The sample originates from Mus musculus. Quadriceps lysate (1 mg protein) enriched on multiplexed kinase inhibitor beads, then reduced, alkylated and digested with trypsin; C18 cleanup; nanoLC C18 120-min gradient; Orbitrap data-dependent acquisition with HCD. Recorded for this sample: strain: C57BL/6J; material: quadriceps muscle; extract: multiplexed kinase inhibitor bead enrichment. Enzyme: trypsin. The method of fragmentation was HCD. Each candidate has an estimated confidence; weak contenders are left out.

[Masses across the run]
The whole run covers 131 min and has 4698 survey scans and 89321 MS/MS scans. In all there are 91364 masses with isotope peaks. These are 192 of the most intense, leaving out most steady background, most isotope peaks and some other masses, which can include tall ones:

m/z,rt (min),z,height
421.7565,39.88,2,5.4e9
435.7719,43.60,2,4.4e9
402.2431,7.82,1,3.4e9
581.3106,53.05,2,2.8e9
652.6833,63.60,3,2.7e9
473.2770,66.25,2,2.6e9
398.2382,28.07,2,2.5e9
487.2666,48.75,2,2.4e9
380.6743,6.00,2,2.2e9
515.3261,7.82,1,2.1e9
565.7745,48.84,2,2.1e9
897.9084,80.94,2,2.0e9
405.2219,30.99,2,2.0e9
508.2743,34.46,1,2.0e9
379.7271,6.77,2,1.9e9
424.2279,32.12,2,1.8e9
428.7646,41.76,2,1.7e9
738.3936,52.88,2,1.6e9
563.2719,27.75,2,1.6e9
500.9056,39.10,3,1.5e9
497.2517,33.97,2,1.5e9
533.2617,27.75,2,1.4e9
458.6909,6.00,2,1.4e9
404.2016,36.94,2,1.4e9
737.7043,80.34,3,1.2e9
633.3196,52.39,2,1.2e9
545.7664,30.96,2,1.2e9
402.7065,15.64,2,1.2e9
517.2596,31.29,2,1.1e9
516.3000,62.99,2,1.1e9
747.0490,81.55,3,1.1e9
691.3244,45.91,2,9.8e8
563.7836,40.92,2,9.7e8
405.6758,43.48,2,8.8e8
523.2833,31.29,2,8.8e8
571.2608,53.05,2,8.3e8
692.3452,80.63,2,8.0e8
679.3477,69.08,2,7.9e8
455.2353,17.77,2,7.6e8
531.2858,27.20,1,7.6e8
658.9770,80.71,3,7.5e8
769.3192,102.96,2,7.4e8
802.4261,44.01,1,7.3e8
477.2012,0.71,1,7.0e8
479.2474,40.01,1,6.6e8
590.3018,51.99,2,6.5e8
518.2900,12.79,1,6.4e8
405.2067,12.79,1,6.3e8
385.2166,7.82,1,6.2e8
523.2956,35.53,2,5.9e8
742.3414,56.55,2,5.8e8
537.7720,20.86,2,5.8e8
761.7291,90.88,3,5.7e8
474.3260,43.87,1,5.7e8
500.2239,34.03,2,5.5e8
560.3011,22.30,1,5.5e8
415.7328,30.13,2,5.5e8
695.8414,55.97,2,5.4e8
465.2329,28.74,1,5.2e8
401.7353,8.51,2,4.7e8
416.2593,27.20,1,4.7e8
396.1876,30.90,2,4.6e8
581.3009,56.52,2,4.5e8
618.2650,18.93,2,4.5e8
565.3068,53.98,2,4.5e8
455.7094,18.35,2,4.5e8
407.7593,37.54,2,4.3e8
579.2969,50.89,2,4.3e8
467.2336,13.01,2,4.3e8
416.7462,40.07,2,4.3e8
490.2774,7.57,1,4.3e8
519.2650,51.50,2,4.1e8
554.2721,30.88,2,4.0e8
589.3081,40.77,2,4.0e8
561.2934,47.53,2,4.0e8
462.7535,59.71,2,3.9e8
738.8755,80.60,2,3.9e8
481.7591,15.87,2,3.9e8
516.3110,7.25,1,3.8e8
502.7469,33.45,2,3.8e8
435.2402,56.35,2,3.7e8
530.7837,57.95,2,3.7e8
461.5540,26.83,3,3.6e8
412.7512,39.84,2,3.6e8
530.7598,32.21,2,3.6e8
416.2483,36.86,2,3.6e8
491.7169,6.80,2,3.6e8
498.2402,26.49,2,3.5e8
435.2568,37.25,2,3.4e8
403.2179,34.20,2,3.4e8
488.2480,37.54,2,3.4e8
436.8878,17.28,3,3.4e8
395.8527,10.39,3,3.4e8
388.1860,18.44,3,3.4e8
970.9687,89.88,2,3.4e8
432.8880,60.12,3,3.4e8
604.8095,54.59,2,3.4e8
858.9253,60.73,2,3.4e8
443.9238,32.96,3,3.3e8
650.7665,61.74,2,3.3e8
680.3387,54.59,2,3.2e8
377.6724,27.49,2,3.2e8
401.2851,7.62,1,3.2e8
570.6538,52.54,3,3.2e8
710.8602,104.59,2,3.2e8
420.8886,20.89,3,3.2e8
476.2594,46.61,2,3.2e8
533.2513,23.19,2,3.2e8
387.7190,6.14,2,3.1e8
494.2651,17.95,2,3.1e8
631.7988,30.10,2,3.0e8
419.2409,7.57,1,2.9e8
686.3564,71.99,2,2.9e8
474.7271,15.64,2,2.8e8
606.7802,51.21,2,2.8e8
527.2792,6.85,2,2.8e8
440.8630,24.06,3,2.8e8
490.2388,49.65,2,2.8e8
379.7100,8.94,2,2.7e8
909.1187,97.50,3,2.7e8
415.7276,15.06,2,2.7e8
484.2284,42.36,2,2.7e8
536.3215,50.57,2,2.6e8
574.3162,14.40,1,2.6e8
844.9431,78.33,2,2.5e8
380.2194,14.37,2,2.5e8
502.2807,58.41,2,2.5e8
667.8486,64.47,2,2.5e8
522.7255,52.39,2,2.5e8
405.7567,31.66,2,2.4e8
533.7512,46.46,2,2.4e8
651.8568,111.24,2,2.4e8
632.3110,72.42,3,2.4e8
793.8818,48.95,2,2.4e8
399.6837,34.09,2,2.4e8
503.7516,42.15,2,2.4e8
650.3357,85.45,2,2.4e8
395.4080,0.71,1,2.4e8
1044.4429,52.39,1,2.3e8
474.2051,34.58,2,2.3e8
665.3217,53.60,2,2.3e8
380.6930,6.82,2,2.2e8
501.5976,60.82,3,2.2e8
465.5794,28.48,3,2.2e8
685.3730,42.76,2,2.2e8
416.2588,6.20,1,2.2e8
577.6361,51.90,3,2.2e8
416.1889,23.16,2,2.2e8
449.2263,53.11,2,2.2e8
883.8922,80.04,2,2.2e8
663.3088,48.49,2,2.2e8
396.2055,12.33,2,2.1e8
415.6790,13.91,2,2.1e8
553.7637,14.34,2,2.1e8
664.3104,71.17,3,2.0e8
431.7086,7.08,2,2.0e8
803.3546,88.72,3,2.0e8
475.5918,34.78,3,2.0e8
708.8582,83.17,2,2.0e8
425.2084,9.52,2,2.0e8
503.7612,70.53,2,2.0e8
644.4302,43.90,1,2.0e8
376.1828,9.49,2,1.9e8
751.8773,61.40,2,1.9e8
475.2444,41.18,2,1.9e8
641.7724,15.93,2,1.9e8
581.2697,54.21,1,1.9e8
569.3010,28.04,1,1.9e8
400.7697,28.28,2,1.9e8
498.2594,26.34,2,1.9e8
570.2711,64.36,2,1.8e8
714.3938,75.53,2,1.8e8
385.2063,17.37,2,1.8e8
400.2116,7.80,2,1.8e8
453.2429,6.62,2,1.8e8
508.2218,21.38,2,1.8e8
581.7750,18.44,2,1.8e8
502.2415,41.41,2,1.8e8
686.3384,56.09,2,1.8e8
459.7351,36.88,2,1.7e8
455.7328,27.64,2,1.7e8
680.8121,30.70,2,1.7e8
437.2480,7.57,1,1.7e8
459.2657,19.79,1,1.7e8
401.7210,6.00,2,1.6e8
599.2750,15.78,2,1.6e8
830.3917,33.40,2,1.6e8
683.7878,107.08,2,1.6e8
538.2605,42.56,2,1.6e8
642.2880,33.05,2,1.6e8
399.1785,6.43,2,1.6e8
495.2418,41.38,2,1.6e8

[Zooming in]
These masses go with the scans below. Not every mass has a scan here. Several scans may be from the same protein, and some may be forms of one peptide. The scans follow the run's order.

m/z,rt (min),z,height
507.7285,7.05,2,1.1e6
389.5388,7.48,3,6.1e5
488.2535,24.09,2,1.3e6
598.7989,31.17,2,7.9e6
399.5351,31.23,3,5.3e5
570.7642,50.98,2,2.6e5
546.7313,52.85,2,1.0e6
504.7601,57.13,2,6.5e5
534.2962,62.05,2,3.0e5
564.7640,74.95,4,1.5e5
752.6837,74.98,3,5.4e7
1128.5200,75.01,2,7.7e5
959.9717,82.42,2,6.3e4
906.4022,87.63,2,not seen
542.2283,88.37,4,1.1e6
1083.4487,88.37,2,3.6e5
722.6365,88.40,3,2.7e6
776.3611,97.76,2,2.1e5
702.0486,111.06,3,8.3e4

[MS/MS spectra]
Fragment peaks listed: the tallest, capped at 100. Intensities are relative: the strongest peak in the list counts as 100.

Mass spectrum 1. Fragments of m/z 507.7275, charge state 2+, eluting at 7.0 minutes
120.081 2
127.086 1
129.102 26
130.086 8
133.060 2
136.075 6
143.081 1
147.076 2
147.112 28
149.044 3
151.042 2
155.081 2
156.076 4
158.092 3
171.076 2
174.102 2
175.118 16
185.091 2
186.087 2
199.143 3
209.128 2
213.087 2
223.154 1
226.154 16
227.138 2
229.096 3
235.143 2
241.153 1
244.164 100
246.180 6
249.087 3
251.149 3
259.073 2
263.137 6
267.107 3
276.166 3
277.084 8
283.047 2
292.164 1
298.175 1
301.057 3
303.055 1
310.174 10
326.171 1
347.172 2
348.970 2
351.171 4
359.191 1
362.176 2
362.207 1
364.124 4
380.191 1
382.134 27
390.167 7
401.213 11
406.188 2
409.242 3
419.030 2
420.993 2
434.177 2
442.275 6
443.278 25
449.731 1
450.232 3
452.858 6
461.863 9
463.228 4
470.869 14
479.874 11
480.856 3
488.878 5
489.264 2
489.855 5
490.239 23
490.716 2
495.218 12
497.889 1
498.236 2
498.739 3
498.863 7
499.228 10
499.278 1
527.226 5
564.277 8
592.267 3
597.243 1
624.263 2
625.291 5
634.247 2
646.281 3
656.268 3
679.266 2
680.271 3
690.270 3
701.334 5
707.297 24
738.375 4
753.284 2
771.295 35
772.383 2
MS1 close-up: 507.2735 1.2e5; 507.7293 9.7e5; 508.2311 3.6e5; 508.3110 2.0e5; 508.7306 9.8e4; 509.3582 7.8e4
Matched peaks:
* 244.164 = y2
* 771.295 = b6
* 147.112 = y1
* 382.134 = int. HED
* 129.102 = y1-H2O
* 707.297 = b6-CH4SO
* 226.154 = y2-H2O
* 495.218 = int. IHED
* 499.228 = a4
* 130.086 = y1-NH3
* 277.084 = b2
* 390.167 = b3
* 527.226 = b4
* 625.291 = y5
* 738.375 = y6
* 364.124 = int. HED-H2O
* 463.228 = b4-CH4SO
* 656.268 = b5
* 249.087 = a2
* 592.267 = b5-CH4SO
* 753.284 = b6-H2O
* 259.073 = b2-H2O
* 213.087 = b2-CH4SO
* 362.176 = a3
* 227.138 = y2-NH3
* 380.191 = int. EIH
* 326.171 = b3-CH4SO
* 359.191 = y3
What it could be:
1. M[+15.9949]EIHEDPK (prob. 0.99)
From: Myosin-binding protein C, fast-type (Mybpc2, Q5XKE0)

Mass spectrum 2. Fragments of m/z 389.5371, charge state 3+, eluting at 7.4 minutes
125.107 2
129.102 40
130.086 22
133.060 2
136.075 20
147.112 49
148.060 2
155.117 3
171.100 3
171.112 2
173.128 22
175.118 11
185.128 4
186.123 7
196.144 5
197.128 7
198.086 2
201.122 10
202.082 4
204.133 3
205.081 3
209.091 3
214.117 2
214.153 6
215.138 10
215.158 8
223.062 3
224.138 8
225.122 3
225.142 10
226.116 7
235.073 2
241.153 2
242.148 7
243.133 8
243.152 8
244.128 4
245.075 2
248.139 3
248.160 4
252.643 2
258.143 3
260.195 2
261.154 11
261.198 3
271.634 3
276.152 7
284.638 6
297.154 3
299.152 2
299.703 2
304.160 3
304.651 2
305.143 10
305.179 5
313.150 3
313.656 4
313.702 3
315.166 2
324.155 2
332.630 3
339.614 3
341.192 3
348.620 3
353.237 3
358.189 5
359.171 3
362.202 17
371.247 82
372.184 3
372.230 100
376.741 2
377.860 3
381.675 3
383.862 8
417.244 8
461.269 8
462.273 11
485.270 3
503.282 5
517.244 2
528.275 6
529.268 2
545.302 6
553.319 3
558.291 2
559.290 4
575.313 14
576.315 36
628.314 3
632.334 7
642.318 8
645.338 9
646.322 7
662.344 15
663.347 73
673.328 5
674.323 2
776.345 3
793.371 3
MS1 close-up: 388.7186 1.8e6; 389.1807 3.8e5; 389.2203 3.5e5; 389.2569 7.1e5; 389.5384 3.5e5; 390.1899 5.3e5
Matched peaks:
* 147.112 = y1
* 129.102 = b2 2+
* 130.086 = y1-NH3
* 136.075 = Imm-Y
* 261.154 = y2
* 383.862 = parent-NH3 3+
* 646.322 = b5-H2O
* 503.282 = y4
* 244.128 = y2-NH3
* 793.371 = b6
* 485.270 = y4-H2O
* 776.345 = b6-NH3
* 324.155 = b5-NH3 2+
What it could be:
1. KKYEDEINK (prob. 0.60)
From: Keratin, type II cytoskeletal 2 epidermal (KRT2, P35908, Homo sapiens) (or a close relative), a common contaminant, if the peptide is right
Probably mixed in: LSNVGGTK, charge 2, m/z 388.22; its peaks: b2 201.122, y2 248.160, y3 305.179, b3 315.166, y4 362.202, y5 461.269, b6 528.275, y6 575.313, y7 662.344

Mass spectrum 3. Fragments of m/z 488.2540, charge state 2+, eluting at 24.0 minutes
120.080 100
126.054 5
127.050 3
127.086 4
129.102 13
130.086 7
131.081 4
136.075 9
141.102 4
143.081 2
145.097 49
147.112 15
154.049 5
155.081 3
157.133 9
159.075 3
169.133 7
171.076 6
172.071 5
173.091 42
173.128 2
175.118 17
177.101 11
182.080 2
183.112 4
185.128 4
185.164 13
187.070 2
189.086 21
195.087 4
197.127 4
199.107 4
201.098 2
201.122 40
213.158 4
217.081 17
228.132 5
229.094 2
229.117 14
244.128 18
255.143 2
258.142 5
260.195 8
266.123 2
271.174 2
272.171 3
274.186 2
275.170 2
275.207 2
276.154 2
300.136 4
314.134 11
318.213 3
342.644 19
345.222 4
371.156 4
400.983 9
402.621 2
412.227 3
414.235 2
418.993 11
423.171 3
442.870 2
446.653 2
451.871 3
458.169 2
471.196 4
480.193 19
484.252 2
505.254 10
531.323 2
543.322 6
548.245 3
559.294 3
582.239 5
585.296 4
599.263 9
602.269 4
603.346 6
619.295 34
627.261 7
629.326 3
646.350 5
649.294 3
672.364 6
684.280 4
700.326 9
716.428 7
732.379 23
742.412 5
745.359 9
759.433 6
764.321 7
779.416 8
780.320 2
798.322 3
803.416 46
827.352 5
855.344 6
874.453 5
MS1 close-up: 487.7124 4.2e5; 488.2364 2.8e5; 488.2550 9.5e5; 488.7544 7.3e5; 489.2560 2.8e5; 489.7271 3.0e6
Matched peaks:
* 145.097 = a2
* 803.416 = y7
* 173.091 = b2
* 619.295 = y5
* 732.379 = y6
* 244.128 = b3
* 175.118 = y1
* 505.254 = y4
* 874.453 = y8
* 602.269 = y5-NH3
* 345.222 = y3
* 155.081 = b2-H2O
* 274.186 = y2
What it could be:
1. TAALNC[+57.0215]AVR (prob. 0.99)
From: Myosin-binding protein C, fast-type (Mybpc2, Q5XKE0)

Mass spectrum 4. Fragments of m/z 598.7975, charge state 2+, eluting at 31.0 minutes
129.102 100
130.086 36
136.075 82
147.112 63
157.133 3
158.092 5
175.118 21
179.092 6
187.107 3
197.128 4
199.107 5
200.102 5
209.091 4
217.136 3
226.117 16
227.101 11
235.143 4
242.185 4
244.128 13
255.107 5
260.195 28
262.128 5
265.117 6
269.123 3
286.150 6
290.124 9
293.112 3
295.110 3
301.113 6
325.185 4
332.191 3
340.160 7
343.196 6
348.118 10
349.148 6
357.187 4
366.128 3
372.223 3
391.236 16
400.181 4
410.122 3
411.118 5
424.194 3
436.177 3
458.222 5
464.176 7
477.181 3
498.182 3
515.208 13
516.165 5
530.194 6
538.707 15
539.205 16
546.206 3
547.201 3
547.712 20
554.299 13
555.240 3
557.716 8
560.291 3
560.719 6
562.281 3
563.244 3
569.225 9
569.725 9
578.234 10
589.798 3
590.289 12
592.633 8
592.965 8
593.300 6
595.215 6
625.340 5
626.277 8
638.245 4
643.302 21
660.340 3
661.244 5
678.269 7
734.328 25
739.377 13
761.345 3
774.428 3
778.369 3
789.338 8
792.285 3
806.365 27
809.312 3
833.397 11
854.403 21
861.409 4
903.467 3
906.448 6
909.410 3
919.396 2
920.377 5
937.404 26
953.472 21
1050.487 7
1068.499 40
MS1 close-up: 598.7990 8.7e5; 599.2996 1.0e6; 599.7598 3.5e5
Matched peaks:
* 129.102 = y1-H2O
* 136.075 = Imm-Y
* 147.112 = y1
* 1068.499 = y9
* 130.086 = y1-NH3
* 260.195 = y2
* 806.365 = b7
* 937.404 = b8
* 643.302 = b6
* 953.472 = y8
* 854.403 = y7
* 226.117 = b2-H2O
* 391.236 = y3
* 244.128 = b2
* 554.299 = y4
* 739.377 = y6
* 590.289 = parent-NH3 2+
* 227.101 = b2-NH3
* 789.338 = b7-NH3
* 626.277 = b6-NH3
* 464.176 = int. DNAY
* 1050.487 = b9
* 343.196 = b3
* 349.148 = int. NAY
* 301.113 = int. DNA
* 625.340 = y5
* 458.222 = b4
* 920.377 = b8-NH3
* 242.185 = y2-H2O
* 400.181 = int. VDNA
* 325.185 = b3-H2O
* 778.369 = a7
* 589.798 = parent-H2O 2+
* 555.240 = b5-NH3
* 295.110 = int. YM
* 909.410 = a8
* 919.396 = b8-H2O
What it could be:
1. KDVDNAYMIK (prob. 0.99)
From: Keratin, type II cytoskeletal 2 epidermal (KRT2, P35908, Homo sapiens) (or a close relative), a common contaminant

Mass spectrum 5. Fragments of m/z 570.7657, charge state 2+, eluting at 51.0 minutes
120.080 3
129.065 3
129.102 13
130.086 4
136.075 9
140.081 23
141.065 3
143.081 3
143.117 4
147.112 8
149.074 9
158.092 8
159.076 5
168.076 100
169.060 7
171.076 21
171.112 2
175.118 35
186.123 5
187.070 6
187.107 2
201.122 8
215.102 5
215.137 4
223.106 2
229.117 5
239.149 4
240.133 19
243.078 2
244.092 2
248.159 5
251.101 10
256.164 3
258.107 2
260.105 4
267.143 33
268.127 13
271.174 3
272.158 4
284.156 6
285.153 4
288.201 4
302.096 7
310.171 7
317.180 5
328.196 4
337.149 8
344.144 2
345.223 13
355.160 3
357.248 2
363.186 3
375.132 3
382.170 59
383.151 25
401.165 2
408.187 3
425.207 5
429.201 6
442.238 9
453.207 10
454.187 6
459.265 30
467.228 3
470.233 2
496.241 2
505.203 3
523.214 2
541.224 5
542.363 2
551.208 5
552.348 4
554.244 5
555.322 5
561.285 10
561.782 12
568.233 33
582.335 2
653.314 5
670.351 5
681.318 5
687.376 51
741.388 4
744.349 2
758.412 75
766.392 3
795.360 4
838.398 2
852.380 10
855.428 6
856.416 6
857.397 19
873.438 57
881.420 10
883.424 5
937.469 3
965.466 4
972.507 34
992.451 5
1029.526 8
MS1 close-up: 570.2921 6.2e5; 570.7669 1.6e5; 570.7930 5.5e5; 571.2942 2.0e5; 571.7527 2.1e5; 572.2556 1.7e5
Matched peaks:
* 129.102 = y1-H2O
* 881.420 = y7
* 136.075 = Imm-Y
* 147.112 = y1
* 310.171 = y2
* 653.314 = y5
* 554.244 = y4
* 992.451 = y8-NH3
* 425.207 = y3
* 260.105 = b2
* 130.086 = y1-NH3
* 375.132 = b3
* 766.392 = y6
* 243.078 = b2-NH3
* 496.241 = y8-H2O 2+
What it could be:
1. MQDLVEDYK (prob. 0.90)
From: Keratin, type II cytoskeletal 2 epidermal (KRT2, P35908, Homo sapiens) (or a close relative), a common contaminant

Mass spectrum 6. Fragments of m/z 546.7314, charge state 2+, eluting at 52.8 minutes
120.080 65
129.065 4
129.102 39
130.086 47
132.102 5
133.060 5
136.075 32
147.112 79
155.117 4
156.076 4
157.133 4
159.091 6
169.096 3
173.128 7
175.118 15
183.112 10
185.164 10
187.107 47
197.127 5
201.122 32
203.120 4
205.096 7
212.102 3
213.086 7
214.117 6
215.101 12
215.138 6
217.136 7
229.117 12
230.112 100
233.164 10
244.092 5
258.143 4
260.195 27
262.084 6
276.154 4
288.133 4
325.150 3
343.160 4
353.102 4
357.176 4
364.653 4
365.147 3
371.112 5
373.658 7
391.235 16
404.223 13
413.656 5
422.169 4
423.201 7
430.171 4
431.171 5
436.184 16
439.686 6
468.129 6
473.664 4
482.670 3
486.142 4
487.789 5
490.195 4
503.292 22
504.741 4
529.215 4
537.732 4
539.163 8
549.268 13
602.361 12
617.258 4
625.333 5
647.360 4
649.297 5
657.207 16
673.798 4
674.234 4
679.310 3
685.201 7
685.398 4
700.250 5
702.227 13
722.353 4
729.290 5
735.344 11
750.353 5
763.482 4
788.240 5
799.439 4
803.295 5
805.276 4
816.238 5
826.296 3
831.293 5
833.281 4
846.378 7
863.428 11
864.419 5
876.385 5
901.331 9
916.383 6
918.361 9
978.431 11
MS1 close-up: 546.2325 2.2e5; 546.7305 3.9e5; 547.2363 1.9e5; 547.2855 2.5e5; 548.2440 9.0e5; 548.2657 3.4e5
Relative to scan 4, the neutral mass is about 104.13 Da lighter. Shared peaks include scan 4's y1, y2, y3 and y5. Moved by the same mass: that scan's b6 to 539.163 (b5 here), b7 to 702.227 (b6 here).
Matched peaks:
* 147.112 = y1
* 187.107 = a2
* 130.086 = y1-NH3
* 129.102 = y1-H2O
* 136.075 = Imm-Y
* 260.195 = y2
* 391.235 = y3
* 702.227 = b6
* 215.101 = b2
* 539.163 = b5
* 685.201 = b6-NH3
* 439.686 = y7 2+
* 468.129 = b4
* 431.171 = y7-NH3 2+
* 816.238 = b7-NH3
* 625.333 = y5
* 722.353 = y6-NH3
* 674.234 = a6
* 353.102 = int. VD[+23.9581]N
What it could be:
1. DVDNAYMIK plus an aluminium ion in place of three protons (+23.958 Da), site not determined (prob. 0.90)
From: Keratin, type II cytoskeletal 2 epidermal (KRT2, P35908, Homo sapiens) (or a close relative), a common contaminant

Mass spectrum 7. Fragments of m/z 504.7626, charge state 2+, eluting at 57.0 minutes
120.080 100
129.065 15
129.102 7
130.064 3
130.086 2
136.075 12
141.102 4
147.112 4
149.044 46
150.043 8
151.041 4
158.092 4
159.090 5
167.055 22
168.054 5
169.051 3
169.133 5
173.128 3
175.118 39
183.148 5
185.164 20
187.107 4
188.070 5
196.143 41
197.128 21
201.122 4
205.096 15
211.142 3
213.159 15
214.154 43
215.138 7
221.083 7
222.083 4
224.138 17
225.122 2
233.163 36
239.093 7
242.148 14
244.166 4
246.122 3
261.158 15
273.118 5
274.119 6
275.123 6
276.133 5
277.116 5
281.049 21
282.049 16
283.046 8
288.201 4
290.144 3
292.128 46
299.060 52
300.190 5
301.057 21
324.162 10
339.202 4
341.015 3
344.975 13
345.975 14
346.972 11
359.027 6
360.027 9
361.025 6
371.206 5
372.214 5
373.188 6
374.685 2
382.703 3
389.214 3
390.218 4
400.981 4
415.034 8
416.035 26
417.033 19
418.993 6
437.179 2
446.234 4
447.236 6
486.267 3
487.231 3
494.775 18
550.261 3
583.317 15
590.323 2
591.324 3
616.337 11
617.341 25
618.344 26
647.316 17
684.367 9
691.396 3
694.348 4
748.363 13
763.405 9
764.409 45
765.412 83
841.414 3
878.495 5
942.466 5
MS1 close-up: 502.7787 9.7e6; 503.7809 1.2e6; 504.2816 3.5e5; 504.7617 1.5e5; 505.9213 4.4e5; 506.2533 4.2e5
Matched peaks:
* 120.080 = Imm-F
* 175.118 = y1
* 233.163 = a2
* 647.316 = y5
* 261.158 = b2
* 583.317 = y5-CH4SO
* 748.363 = y6
* 324.162 = y5 2+
* 684.367 = y6-CH4SO
* 273.118 = y2-NH3
* 158.092 = y1-NH3
* 290.144 = y2
* 486.267 = y4-CH4SO
* 550.261 = y4
* 437.179 = y3
* 374.685 = y6 2+
What it could be:
1. FLTPLM[+15.9949]DR (prob. 0.99)
From: Myosin-binding protein C, fast-type (Mybpc2, Q5XKE0)

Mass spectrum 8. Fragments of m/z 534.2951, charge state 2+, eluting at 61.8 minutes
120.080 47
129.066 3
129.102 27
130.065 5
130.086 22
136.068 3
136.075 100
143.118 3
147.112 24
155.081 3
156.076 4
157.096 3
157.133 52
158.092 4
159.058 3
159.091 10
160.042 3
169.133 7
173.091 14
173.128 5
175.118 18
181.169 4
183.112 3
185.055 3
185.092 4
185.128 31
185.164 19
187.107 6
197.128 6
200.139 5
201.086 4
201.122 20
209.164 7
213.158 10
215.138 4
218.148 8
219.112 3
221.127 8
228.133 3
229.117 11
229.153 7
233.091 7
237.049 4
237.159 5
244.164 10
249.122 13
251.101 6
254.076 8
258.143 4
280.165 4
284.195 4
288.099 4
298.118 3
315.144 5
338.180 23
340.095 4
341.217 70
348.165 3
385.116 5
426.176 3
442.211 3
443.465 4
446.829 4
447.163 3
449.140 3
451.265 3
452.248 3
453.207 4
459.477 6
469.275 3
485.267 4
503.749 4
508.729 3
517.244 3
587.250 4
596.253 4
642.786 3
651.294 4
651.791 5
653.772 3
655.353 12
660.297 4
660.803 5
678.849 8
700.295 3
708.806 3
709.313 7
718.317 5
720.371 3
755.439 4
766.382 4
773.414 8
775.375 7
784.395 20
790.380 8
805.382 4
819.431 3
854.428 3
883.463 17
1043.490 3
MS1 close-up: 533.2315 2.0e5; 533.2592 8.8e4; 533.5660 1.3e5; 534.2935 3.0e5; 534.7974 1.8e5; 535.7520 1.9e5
Matched peaks:
* 341.217 = y3
* 157.133 = a2
* 185.128 = b2
* 129.102 = y1-H2O
* 147.112 = y1
* 130.086 = y1-NH3
* 784.395 = y6
* 883.463 = y7
* 655.353 = y5
* 244.164 = y2
* 159.091 = Imm-W
* 284.195 = b3
* 766.382 = y6-H2O
* 452.248 = y4-NH3
* 469.275 = y4
* 451.265 = y4-H2O
What it could be:
1. ALVEWQPPK (prob. 0.99)
From: Myosin-binding protein C, fast-type (Mybpc2, Q5XKE0)

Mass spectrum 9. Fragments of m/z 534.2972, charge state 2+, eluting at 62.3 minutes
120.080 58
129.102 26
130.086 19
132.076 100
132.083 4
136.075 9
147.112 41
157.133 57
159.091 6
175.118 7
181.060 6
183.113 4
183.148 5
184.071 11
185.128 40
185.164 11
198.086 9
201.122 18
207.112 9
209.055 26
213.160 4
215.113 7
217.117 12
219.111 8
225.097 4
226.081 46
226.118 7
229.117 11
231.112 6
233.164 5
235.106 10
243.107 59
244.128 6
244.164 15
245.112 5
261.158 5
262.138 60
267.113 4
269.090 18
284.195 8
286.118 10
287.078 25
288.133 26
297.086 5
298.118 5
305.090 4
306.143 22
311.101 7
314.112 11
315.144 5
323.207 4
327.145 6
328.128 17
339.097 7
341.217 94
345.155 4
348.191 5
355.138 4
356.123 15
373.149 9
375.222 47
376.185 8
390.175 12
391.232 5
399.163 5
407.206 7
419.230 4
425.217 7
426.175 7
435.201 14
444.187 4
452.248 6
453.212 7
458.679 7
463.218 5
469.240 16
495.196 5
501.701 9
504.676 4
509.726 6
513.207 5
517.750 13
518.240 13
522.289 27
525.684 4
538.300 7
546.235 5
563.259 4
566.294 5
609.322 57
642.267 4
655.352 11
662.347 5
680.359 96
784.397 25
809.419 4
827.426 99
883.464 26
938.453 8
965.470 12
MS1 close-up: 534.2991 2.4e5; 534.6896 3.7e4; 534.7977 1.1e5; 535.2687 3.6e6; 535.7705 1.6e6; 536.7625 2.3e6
The same precursor as scan 8. The peaks in common include scan 8's b2, b3, y1, y2, y3, y5, y6 and y7.
Matched peaks:
* 341.217 = y3
* 157.133 = a2
* 147.112 = y1
* 185.128 = b2
* 129.102 = y1-H2O
* 883.464 = y7
* 784.397 = y6
* 130.086 = y1-NH3
* 244.164 = y2
* 655.352 = y5
* 284.195 = b3
* 426.175 = int. EWQ-H2O
* 159.091 = Imm-W
* 452.248 = y4-NH3
* 444.187 = int. EWQ
* 323.207 = y3-H2O
What it could be:
1. ALVEWQPPK (prob. 0.99)
From: Myosin-binding protein C, fast-type (Mybpc2, Q5XKE0)

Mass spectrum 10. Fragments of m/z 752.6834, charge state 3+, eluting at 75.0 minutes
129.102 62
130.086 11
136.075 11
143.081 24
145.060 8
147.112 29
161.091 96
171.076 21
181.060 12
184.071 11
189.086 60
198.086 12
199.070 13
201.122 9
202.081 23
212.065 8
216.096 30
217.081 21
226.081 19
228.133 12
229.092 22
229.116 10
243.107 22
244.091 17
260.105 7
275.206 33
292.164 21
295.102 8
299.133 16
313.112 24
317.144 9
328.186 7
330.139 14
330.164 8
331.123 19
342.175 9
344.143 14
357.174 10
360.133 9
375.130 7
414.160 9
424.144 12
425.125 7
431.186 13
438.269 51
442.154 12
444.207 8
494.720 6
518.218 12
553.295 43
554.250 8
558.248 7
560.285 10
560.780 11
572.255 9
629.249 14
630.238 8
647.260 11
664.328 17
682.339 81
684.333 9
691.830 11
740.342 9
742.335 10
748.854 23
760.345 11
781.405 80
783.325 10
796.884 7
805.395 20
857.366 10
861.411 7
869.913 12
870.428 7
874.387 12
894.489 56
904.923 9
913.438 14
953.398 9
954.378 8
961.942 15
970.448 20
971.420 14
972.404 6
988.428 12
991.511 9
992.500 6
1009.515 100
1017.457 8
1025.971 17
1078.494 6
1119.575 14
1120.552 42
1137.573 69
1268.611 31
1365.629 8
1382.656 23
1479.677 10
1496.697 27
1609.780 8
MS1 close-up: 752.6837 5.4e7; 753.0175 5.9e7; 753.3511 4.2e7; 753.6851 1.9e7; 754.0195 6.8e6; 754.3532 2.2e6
Matched peaks:
* 1009.515 = y8
* 161.091 = a2
* 682.339 = y5
* 781.405 = y6
* 1137.573 = y9
* 129.102 = y1-H2O
* 189.086 = b2
* 894.489 = y7
* 438.269 = y3
* 553.295 = y4
* 1120.552 = y9-NH3
* 275.206 = y2
* 1268.611 = y10
* 216.096 = int. SQ
* 147.112 = y1
* 1496.697 = y12
* 313.112 = int. NSE-H2O
* 1382.656 = y11
* 202.081 = int. NS
* 748.854 = y12 2+
* 243.107 = int. QN
* 229.092 = int. NN
* 217.081 = int. SE
* 292.164 = int. YK
* 171.076 = b2-H2O
* 970.448 = y16 2+
* 805.395 = y13 2+
* 331.123 = int. NSE
* 664.328 = y5-H2O
* 244.091 = int. QD
* 1025.971 = y17-NH3 2+
* 299.133 = b3-H2O
* 961.942 = y16-NH3 2+
* 913.438 = y15 2+
* 629.249 = b6-H2O
* 330.139 = int. SQN
* 344.143 = int. VED
* 199.070 = int. SE-H2O
* 431.186 = b4
* 228.133 = int. LN
* 988.428 = b9
* 518.218 = b5
* 869.913 = y14 2+
* 874.387 = b8
* 198.086 = int. SQ-H2O
* 136.075 = Imm-Y
* 760.345 = b7
* 130.086 = y1-NH3
* 691.830 = y11 2+
* 560.780 = y9-NH3 2+
* 184.071 = int. NS-H2O
* 647.260 = b6
* 229.116 = int. DL
* 1479.677 = y12-NH3
* 742.335 = b7-H2O
* 560.285 = y9-H2O 2+
* 357.174 = int. ELN
* 857.366 = b8-NH3
* 991.511 = y8-H2O
* 740.342 = y12-NH3 2+
* 342.175 = int. LNN
* 360.133 = int. NNM
* 904.923 = y15-NH3 2+
* 201.122 = int. DL-CO
* 317.144 = b3
* 414.160 = b4-NH3
* 444.207 = int. NSEL
* 1365.629 = y11-NH3
* 330.164 = int. SEL
* 1609.780 = y13
* 630.238 = b6-NH3
* 796.884 = y13-NH3 2+
* 260.105 = int. MQ
* 328.186 = int. DLV
* 375.130 = int. MQD
What it could be:
1. TSQNSELNNMQDLVEDYKK (prob. 0.99)
From: Keratin, type II cytoskeletal 2 epidermal (KRT2, P35908, Homo sapiens) (or a close relative), a common contaminant

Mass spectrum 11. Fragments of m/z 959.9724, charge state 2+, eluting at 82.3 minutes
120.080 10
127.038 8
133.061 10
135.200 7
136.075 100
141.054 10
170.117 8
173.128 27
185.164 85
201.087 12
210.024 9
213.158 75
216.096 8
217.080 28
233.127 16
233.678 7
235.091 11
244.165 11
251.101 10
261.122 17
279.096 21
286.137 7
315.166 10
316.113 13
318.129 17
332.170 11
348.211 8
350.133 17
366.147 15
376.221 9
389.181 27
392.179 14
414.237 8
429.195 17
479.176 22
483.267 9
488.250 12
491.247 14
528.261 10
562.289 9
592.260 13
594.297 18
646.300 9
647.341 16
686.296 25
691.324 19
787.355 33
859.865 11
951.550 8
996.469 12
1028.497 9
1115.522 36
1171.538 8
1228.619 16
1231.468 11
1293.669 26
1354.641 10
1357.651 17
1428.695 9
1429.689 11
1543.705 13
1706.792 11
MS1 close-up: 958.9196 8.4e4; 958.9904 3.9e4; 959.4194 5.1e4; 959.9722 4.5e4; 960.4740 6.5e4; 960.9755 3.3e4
Matched peaks:
* 136.075 = Imm-Y
* 185.164 = a2
* 213.158 = b2
* 1115.522 = y10
* 787.355 = y7
* 217.080 = y2-H2O
* 479.176 = int. YDAE
* 279.096 = int. YD
* 691.324 = b6
* 350.133 = int. YDA
* 318.129 = y3-H2O
* 1357.651 = y12
* 429.195 = int. DAEI
* 1228.619 = y11
* 491.247 = b4
* 392.179 = int. LYD
* 316.113 = int. DAE
* 1543.705 = y14
* 201.087 = int. AE
* 235.091 = y2
* 1706.792 = y15
* 1429.689 = y13 iso1
* 315.166 = int. QSV
* 251.101 = int. YD-CO
* 1028.497 = y9
* 376.221 = b3
* 1428.695 = y13
* 562.289 = b5
* 216.096 = int. SQ
What it could be:
1. VLYDAEISQIHQSVTDT (prob. 0.99)
From: Keratin, type II cytoskeletal 2 epidermal (KRT2, P35908, Homo sapiens) (or a close relative), a common contaminant

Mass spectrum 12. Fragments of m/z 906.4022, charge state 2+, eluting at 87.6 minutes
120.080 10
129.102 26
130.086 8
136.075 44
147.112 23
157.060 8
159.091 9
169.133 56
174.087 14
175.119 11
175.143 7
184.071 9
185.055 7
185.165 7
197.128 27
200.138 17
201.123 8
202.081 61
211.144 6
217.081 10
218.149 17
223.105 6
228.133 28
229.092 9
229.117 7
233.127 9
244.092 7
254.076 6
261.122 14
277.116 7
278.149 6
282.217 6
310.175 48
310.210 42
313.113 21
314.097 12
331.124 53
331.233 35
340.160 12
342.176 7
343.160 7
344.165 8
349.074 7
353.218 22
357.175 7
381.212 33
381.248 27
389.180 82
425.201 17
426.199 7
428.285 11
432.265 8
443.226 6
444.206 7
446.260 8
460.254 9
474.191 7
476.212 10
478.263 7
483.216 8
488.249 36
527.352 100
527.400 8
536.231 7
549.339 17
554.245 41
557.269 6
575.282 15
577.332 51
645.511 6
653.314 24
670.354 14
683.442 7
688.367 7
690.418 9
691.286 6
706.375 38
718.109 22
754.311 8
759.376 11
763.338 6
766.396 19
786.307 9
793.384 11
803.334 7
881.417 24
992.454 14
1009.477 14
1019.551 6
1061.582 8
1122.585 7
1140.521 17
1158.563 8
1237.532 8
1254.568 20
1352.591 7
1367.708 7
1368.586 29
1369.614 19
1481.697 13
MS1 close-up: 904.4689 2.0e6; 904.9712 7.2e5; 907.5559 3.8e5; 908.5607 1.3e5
Relative to scan 5, the neutral mass is about 671.27 Da heavier. Recurring here: scan 5's y1, y2, y3, y4, y5, y6 and y7.
Matched peaks:
* 202.081 = b2
* 331.124 = b3
* 310.175 = y2
* 136.075 = Imm-Y
* 554.245 = y4
* 129.102 = y1-H2O
* 881.417 = y7
* 653.314 = y5
* 147.112 = y1
* 313.113 = b3-H2O
* 1254.568 = y10
* 766.396 = y6
* 1369.614 = b12-H2O
* 1140.521 = y9
* 425.201 = y3
* 174.087 = a2
* 992.454 = y8-NH3
* 1009.477 = y8
* 1481.697 = y12
* 314.097 = b3-NH3
* 786.307 = b7-NH3
* 184.071 = b2-H2O
* 130.086 = y1-NH3
* 1237.532 = y10-NH3
* 536.231 = y4-H2O
* 444.206 = b4
* 803.334 = b7
* 426.199 = b4-H2O
* 342.176 = int. LNN
* 185.055 = b2-NH3
* 357.175 = int. ELN
What it could be:
1. NSELNNMQDLVEDYK (prob. 0.99)
From: Keratin, type II cytoskeletal 2 epidermal (KRT2, P35908, Homo sapiens) (or a close relative), a common contaminant

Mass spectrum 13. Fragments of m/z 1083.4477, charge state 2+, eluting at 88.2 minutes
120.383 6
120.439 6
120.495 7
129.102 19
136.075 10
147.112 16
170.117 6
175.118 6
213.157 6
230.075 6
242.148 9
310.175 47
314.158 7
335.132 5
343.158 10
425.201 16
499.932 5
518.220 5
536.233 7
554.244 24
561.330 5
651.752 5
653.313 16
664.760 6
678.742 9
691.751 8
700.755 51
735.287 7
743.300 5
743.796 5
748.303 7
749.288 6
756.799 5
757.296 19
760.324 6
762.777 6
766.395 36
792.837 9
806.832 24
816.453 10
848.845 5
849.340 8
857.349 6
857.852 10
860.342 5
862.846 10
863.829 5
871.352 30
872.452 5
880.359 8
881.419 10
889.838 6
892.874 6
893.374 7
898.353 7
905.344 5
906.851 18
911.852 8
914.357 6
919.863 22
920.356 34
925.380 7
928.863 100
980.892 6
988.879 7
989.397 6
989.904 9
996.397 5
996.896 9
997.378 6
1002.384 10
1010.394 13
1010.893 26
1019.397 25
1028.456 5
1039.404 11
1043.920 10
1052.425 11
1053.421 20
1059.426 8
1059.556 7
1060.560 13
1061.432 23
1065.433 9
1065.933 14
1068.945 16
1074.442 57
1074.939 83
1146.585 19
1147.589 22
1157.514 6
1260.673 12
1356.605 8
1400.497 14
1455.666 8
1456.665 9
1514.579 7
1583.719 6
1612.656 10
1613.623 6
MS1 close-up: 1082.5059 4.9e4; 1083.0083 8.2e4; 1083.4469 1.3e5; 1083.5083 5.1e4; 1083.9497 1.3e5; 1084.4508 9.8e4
Against scan 10, the neutral mass is about 90.15 Da lighter. Shared peaks include that scan's b5 and y1. Moved by the same mass, divided by the ion's charge: scan 10's y16 2+ to 925.380 (y15 2+ here).
Matched peaks:
* 1074.939 = parent-NH3 2+
* 1074.442 = parent-H2O 2+
* 310.175 = y2
* 766.395 = y6
* 554.244 = y4
* 129.102 = y1-H2O
* 653.313 = y5
* 425.201 = y3
* 147.112 = y1
* 1400.497 = b12
* 881.419 = y7
* 1612.656 = b14
* 136.075 = Imm-Y
* 989.904 = y16 2+ iso1
* 536.233 = y4-H2O
* 925.380 = y15 2+
* 989.397 = y16 2+
* 980.892 = y16-NH3 2+
* 518.220 = b5
What it could be:
1. TSQNSELNNMQDLVEDYK with a calcium ion in place of two protons (+37.947 Da); the site is not settled (prob. 0.90)
From: Keratin, type II cytoskeletal 2 epidermal (KRT2, P35908, Homo sapiens) (or a close relative), a common contaminant

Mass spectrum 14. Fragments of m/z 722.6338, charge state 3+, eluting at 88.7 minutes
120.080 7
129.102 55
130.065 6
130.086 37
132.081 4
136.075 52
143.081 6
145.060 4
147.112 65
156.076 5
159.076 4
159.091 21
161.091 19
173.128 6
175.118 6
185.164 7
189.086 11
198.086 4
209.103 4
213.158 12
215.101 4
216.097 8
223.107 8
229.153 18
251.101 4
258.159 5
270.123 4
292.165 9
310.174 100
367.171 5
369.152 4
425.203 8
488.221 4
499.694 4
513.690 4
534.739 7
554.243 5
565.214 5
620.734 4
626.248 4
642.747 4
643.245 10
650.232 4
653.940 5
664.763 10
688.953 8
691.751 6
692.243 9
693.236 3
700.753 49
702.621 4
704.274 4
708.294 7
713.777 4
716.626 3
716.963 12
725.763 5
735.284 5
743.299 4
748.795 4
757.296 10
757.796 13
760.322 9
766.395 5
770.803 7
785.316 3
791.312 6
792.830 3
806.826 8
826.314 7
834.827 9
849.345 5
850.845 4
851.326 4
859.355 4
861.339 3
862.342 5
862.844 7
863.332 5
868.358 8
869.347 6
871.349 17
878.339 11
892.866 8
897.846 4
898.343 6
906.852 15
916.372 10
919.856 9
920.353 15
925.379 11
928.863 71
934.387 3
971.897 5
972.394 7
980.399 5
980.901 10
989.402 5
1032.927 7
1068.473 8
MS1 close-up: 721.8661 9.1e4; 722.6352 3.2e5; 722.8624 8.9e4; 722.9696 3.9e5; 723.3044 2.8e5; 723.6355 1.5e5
The same neutral mass as scan 13, in a different charge state and at about the same time. The peaks in common include scan 13's y1, y2, y3, y4, y6, y15 2+ and y16 2+.
Matched peaks:
* 310.174 = y2
* 147.112 = y1
* 129.102 = y1-H2O
* 136.075 = Imm-Y
* 130.086 = y1-NH3
* 161.091 = a2
* 716.963 = parent-NH3 3+
* 925.379 = y15 2+
* 189.086 = b2
* 916.372 = y15-H2O 2+
* 980.901 = y16-NH3 2+
* 292.165 = y2-H2O
* 868.358 = y14 2+
* 425.203 = y3
* 688.953 = y17 3+
* 1032.927 = y17 2+
* 766.395 = y6
* 554.243 = y4
* 980.399 = y16-H2O 2+
* 989.402 = y16 2+
* 859.355 = y14-H2O 2+
* 716.626 = parent-H2O 3+
What it could be:
1. TSQNSELNNMQDLVEDYK, carrying a calcium ion in place of two protons (+37.947 Da) at an undetermined site (prob. 0.90)
From: Keratin, type II cytoskeletal 2 epidermal (KRT2, P35908, Homo sapiens) (or a close relative), a common contaminant

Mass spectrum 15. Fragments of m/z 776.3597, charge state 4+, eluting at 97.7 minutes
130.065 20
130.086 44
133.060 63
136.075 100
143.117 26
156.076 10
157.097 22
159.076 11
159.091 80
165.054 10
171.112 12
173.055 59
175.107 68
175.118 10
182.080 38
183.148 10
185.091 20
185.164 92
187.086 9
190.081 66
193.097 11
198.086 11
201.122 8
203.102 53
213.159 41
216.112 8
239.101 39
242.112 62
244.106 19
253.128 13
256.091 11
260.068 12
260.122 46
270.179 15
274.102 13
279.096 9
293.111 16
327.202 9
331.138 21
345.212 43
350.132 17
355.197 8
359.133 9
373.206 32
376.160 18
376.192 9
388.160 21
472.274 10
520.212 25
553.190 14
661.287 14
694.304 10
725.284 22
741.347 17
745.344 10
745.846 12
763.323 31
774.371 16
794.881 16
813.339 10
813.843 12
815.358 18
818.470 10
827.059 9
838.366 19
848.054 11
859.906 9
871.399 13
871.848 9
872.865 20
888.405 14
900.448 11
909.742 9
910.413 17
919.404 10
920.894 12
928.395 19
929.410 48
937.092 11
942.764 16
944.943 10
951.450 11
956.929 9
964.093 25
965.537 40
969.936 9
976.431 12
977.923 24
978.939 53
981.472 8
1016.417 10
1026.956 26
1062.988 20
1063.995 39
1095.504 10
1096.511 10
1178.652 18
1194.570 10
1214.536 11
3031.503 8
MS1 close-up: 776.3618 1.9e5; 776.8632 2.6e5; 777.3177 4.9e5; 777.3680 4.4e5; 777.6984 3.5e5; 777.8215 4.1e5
Matched peaks:
* 136.075 = Imm-Y
* 185.164 = a2
* 213.159 = b2
* 1026.956 = b18 2+
* 964.093 = y25 3+
* 725.284 = y6
* 838.366 = y7
* 741.347 = y13 2+
* 910.413 = b16-H2O 2+
* 774.371 = y7-CH4SO
* 661.287 = y6-CH4SO
* 951.450 = y8
* 919.404 = b16 2+
* 175.118 = y1
* 327.202 = int. NVI
* 909.742 = y24 3+
* 969.936 = b17 2+
* 376.192 = y3
What it could be:
1. VLYDAEISQIHQSVTDTNVILSM[+15.9949]DNSR with a calcium ion in place of two protons (+37.947 Da) (unlocalised) (prob. 0.40)
From: Keratin, type II cytoskeletal 2 epidermal (KRT2, P35908, Homo sapiens) (or a close relative), a common contaminant, if the peptide is right

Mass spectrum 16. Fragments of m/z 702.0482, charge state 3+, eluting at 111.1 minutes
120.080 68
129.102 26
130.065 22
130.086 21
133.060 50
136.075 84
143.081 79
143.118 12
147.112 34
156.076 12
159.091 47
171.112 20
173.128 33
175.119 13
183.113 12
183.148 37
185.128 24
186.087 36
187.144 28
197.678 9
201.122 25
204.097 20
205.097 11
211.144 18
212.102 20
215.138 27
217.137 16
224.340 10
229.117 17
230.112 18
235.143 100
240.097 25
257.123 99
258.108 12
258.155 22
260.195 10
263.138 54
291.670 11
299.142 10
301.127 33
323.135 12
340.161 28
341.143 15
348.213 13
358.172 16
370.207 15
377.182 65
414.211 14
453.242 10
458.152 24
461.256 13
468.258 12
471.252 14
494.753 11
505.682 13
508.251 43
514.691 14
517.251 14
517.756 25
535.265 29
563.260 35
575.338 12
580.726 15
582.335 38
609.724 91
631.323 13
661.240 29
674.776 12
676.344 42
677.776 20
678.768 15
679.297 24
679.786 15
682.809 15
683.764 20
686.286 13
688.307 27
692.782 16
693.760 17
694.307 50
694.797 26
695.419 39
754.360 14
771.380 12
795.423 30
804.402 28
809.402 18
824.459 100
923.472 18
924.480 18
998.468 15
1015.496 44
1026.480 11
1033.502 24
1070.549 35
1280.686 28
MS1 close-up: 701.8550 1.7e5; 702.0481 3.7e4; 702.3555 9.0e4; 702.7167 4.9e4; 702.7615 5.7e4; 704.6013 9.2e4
Matched peaks:
* 824.459 = b7
* 136.075 = Imm-Y
* 120.080 = Imm-F
* 695.419 = b6
* 582.335 = b5
* 1070.549 = y9
* 147.112 = y1
* 795.423 = y7
* 1280.686 = y11
* 129.102 = y1-H2O
* 258.155 = b2
* 130.086 = y1-NH3
* 348.213 = b6 2+
* 461.256 = b8 2+
* 575.338 = y5
* 291.670 = b5 2+
* 260.195 = y2
* 453.242 = y8-H2O 2+
What it could be:
1. TRPINLEPIFQGYIDSLK (prob. 0.99)
From: Keratin, type II cytoskeletal 2 epidermal (KRT2, P35908, Homo sapiens) (or a close relative), a common contaminant

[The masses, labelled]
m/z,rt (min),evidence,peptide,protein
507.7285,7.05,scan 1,M[+15.9949]EIHEDPK,Mybpc2
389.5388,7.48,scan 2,KKYEDEINK (uncertain),"KRT2 of Homo sapiens (or a close relative), a contaminant, if the peptide is right"
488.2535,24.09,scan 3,TAALNC[+57.0215]AVR,Mybpc2
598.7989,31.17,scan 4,KDVDNAYMIK,"KRT2 of Homo sapiens (or a close relative), a contaminant"
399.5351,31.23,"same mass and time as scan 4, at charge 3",KDVDNAYMIK,"KRT2 of Homo sapiens (or a close relative), a contaminant"
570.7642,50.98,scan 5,MQDLVEDYK,"KRT2 of Homo sapiens (or a close relative), a contaminant"
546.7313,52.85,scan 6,"DVDNAYMIK plus an aluminium ion in place of three protons (+23.958 Da), site not determined","KRT2 of Homo sapiens (or a close relative), a contaminant"
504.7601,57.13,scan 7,FLTPLM[+15.9949]DR,Mybpc2
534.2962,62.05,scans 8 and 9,ALVEWQPPK,Mybpc2
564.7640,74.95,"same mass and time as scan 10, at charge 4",TSQNSELNNMQDLVEDYKK,"KRT2 of Homo sapiens (or a close relative), a contaminant"
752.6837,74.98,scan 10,TSQNSELNNMQDLVEDYKK,"KRT2 of Homo sapiens (or a close relative), a contaminant"
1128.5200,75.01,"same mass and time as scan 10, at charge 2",TSQNSELNNMQDLVEDYKK,"KRT2 of Homo sapiens (or a close relative), a contaminant"
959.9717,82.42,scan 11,VLYDAEISQIHQSVTDT,"KRT2 of Homo sapiens (or a close relative), a contaminant"
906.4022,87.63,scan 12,NSELNNMQDLVEDYK,"KRT2 of Homo sapiens (or a close relative), a contaminant"
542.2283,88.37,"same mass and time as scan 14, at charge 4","TSQNSELNNMQDLVEDYK plus a calcium ion in place of two protons (+37.947 Da), site not determined","KRT2 of Homo sapiens (or a close relative), a contaminant"
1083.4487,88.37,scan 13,TSQNSELNNMQDLVEDYK with a calcium ion in place of two protons (+37.947 Da) (unlocalised),"KRT2 of Homo sapiens (or a close relative), a contaminant"
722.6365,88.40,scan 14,"TSQNSELNNMQDLVEDYK, carrying a calcium ion in place of two protons (+37.947 Da) at an undetermined site","KRT2 of Homo sapiens (or a close relative), a contaminant"
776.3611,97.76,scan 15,"VLYDAEISQIHQSVTDTNVILSM[+15.9949]DNSR plus a calcium ion in place of two protons (+37.947 Da), site not determined (only a guess)","KRT2 of Homo sapiens (or a close relative), a contaminant, if the peptide is right"
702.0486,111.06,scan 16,TRPINLEPIFQGYIDSLK,"KRT2 of Homo sapiens (or a close relative), a contaminant"

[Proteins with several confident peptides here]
- Scans 1, 3, 7, 8 and 9: 4 peptides of Myosin-binding protein C, fast-type (Mybpc2, Q5XKE0). These scans cover residues 944-952, 1045-1052, 1059-1067 and 1081-1088 of its 1136 residues.
- Scans 4, 5, 6, 10, 11, 12, 13, 14 and 16: 8 peptides of Keratin, type II cytoskeletal 2 epidermal (KRT2, P35908, Homo sapiens), a common contaminant. These scans cover residues 220-237, 248-266, 287-296 and 315-331 of its 639 residues. Scans 2 and 15 may belong here too.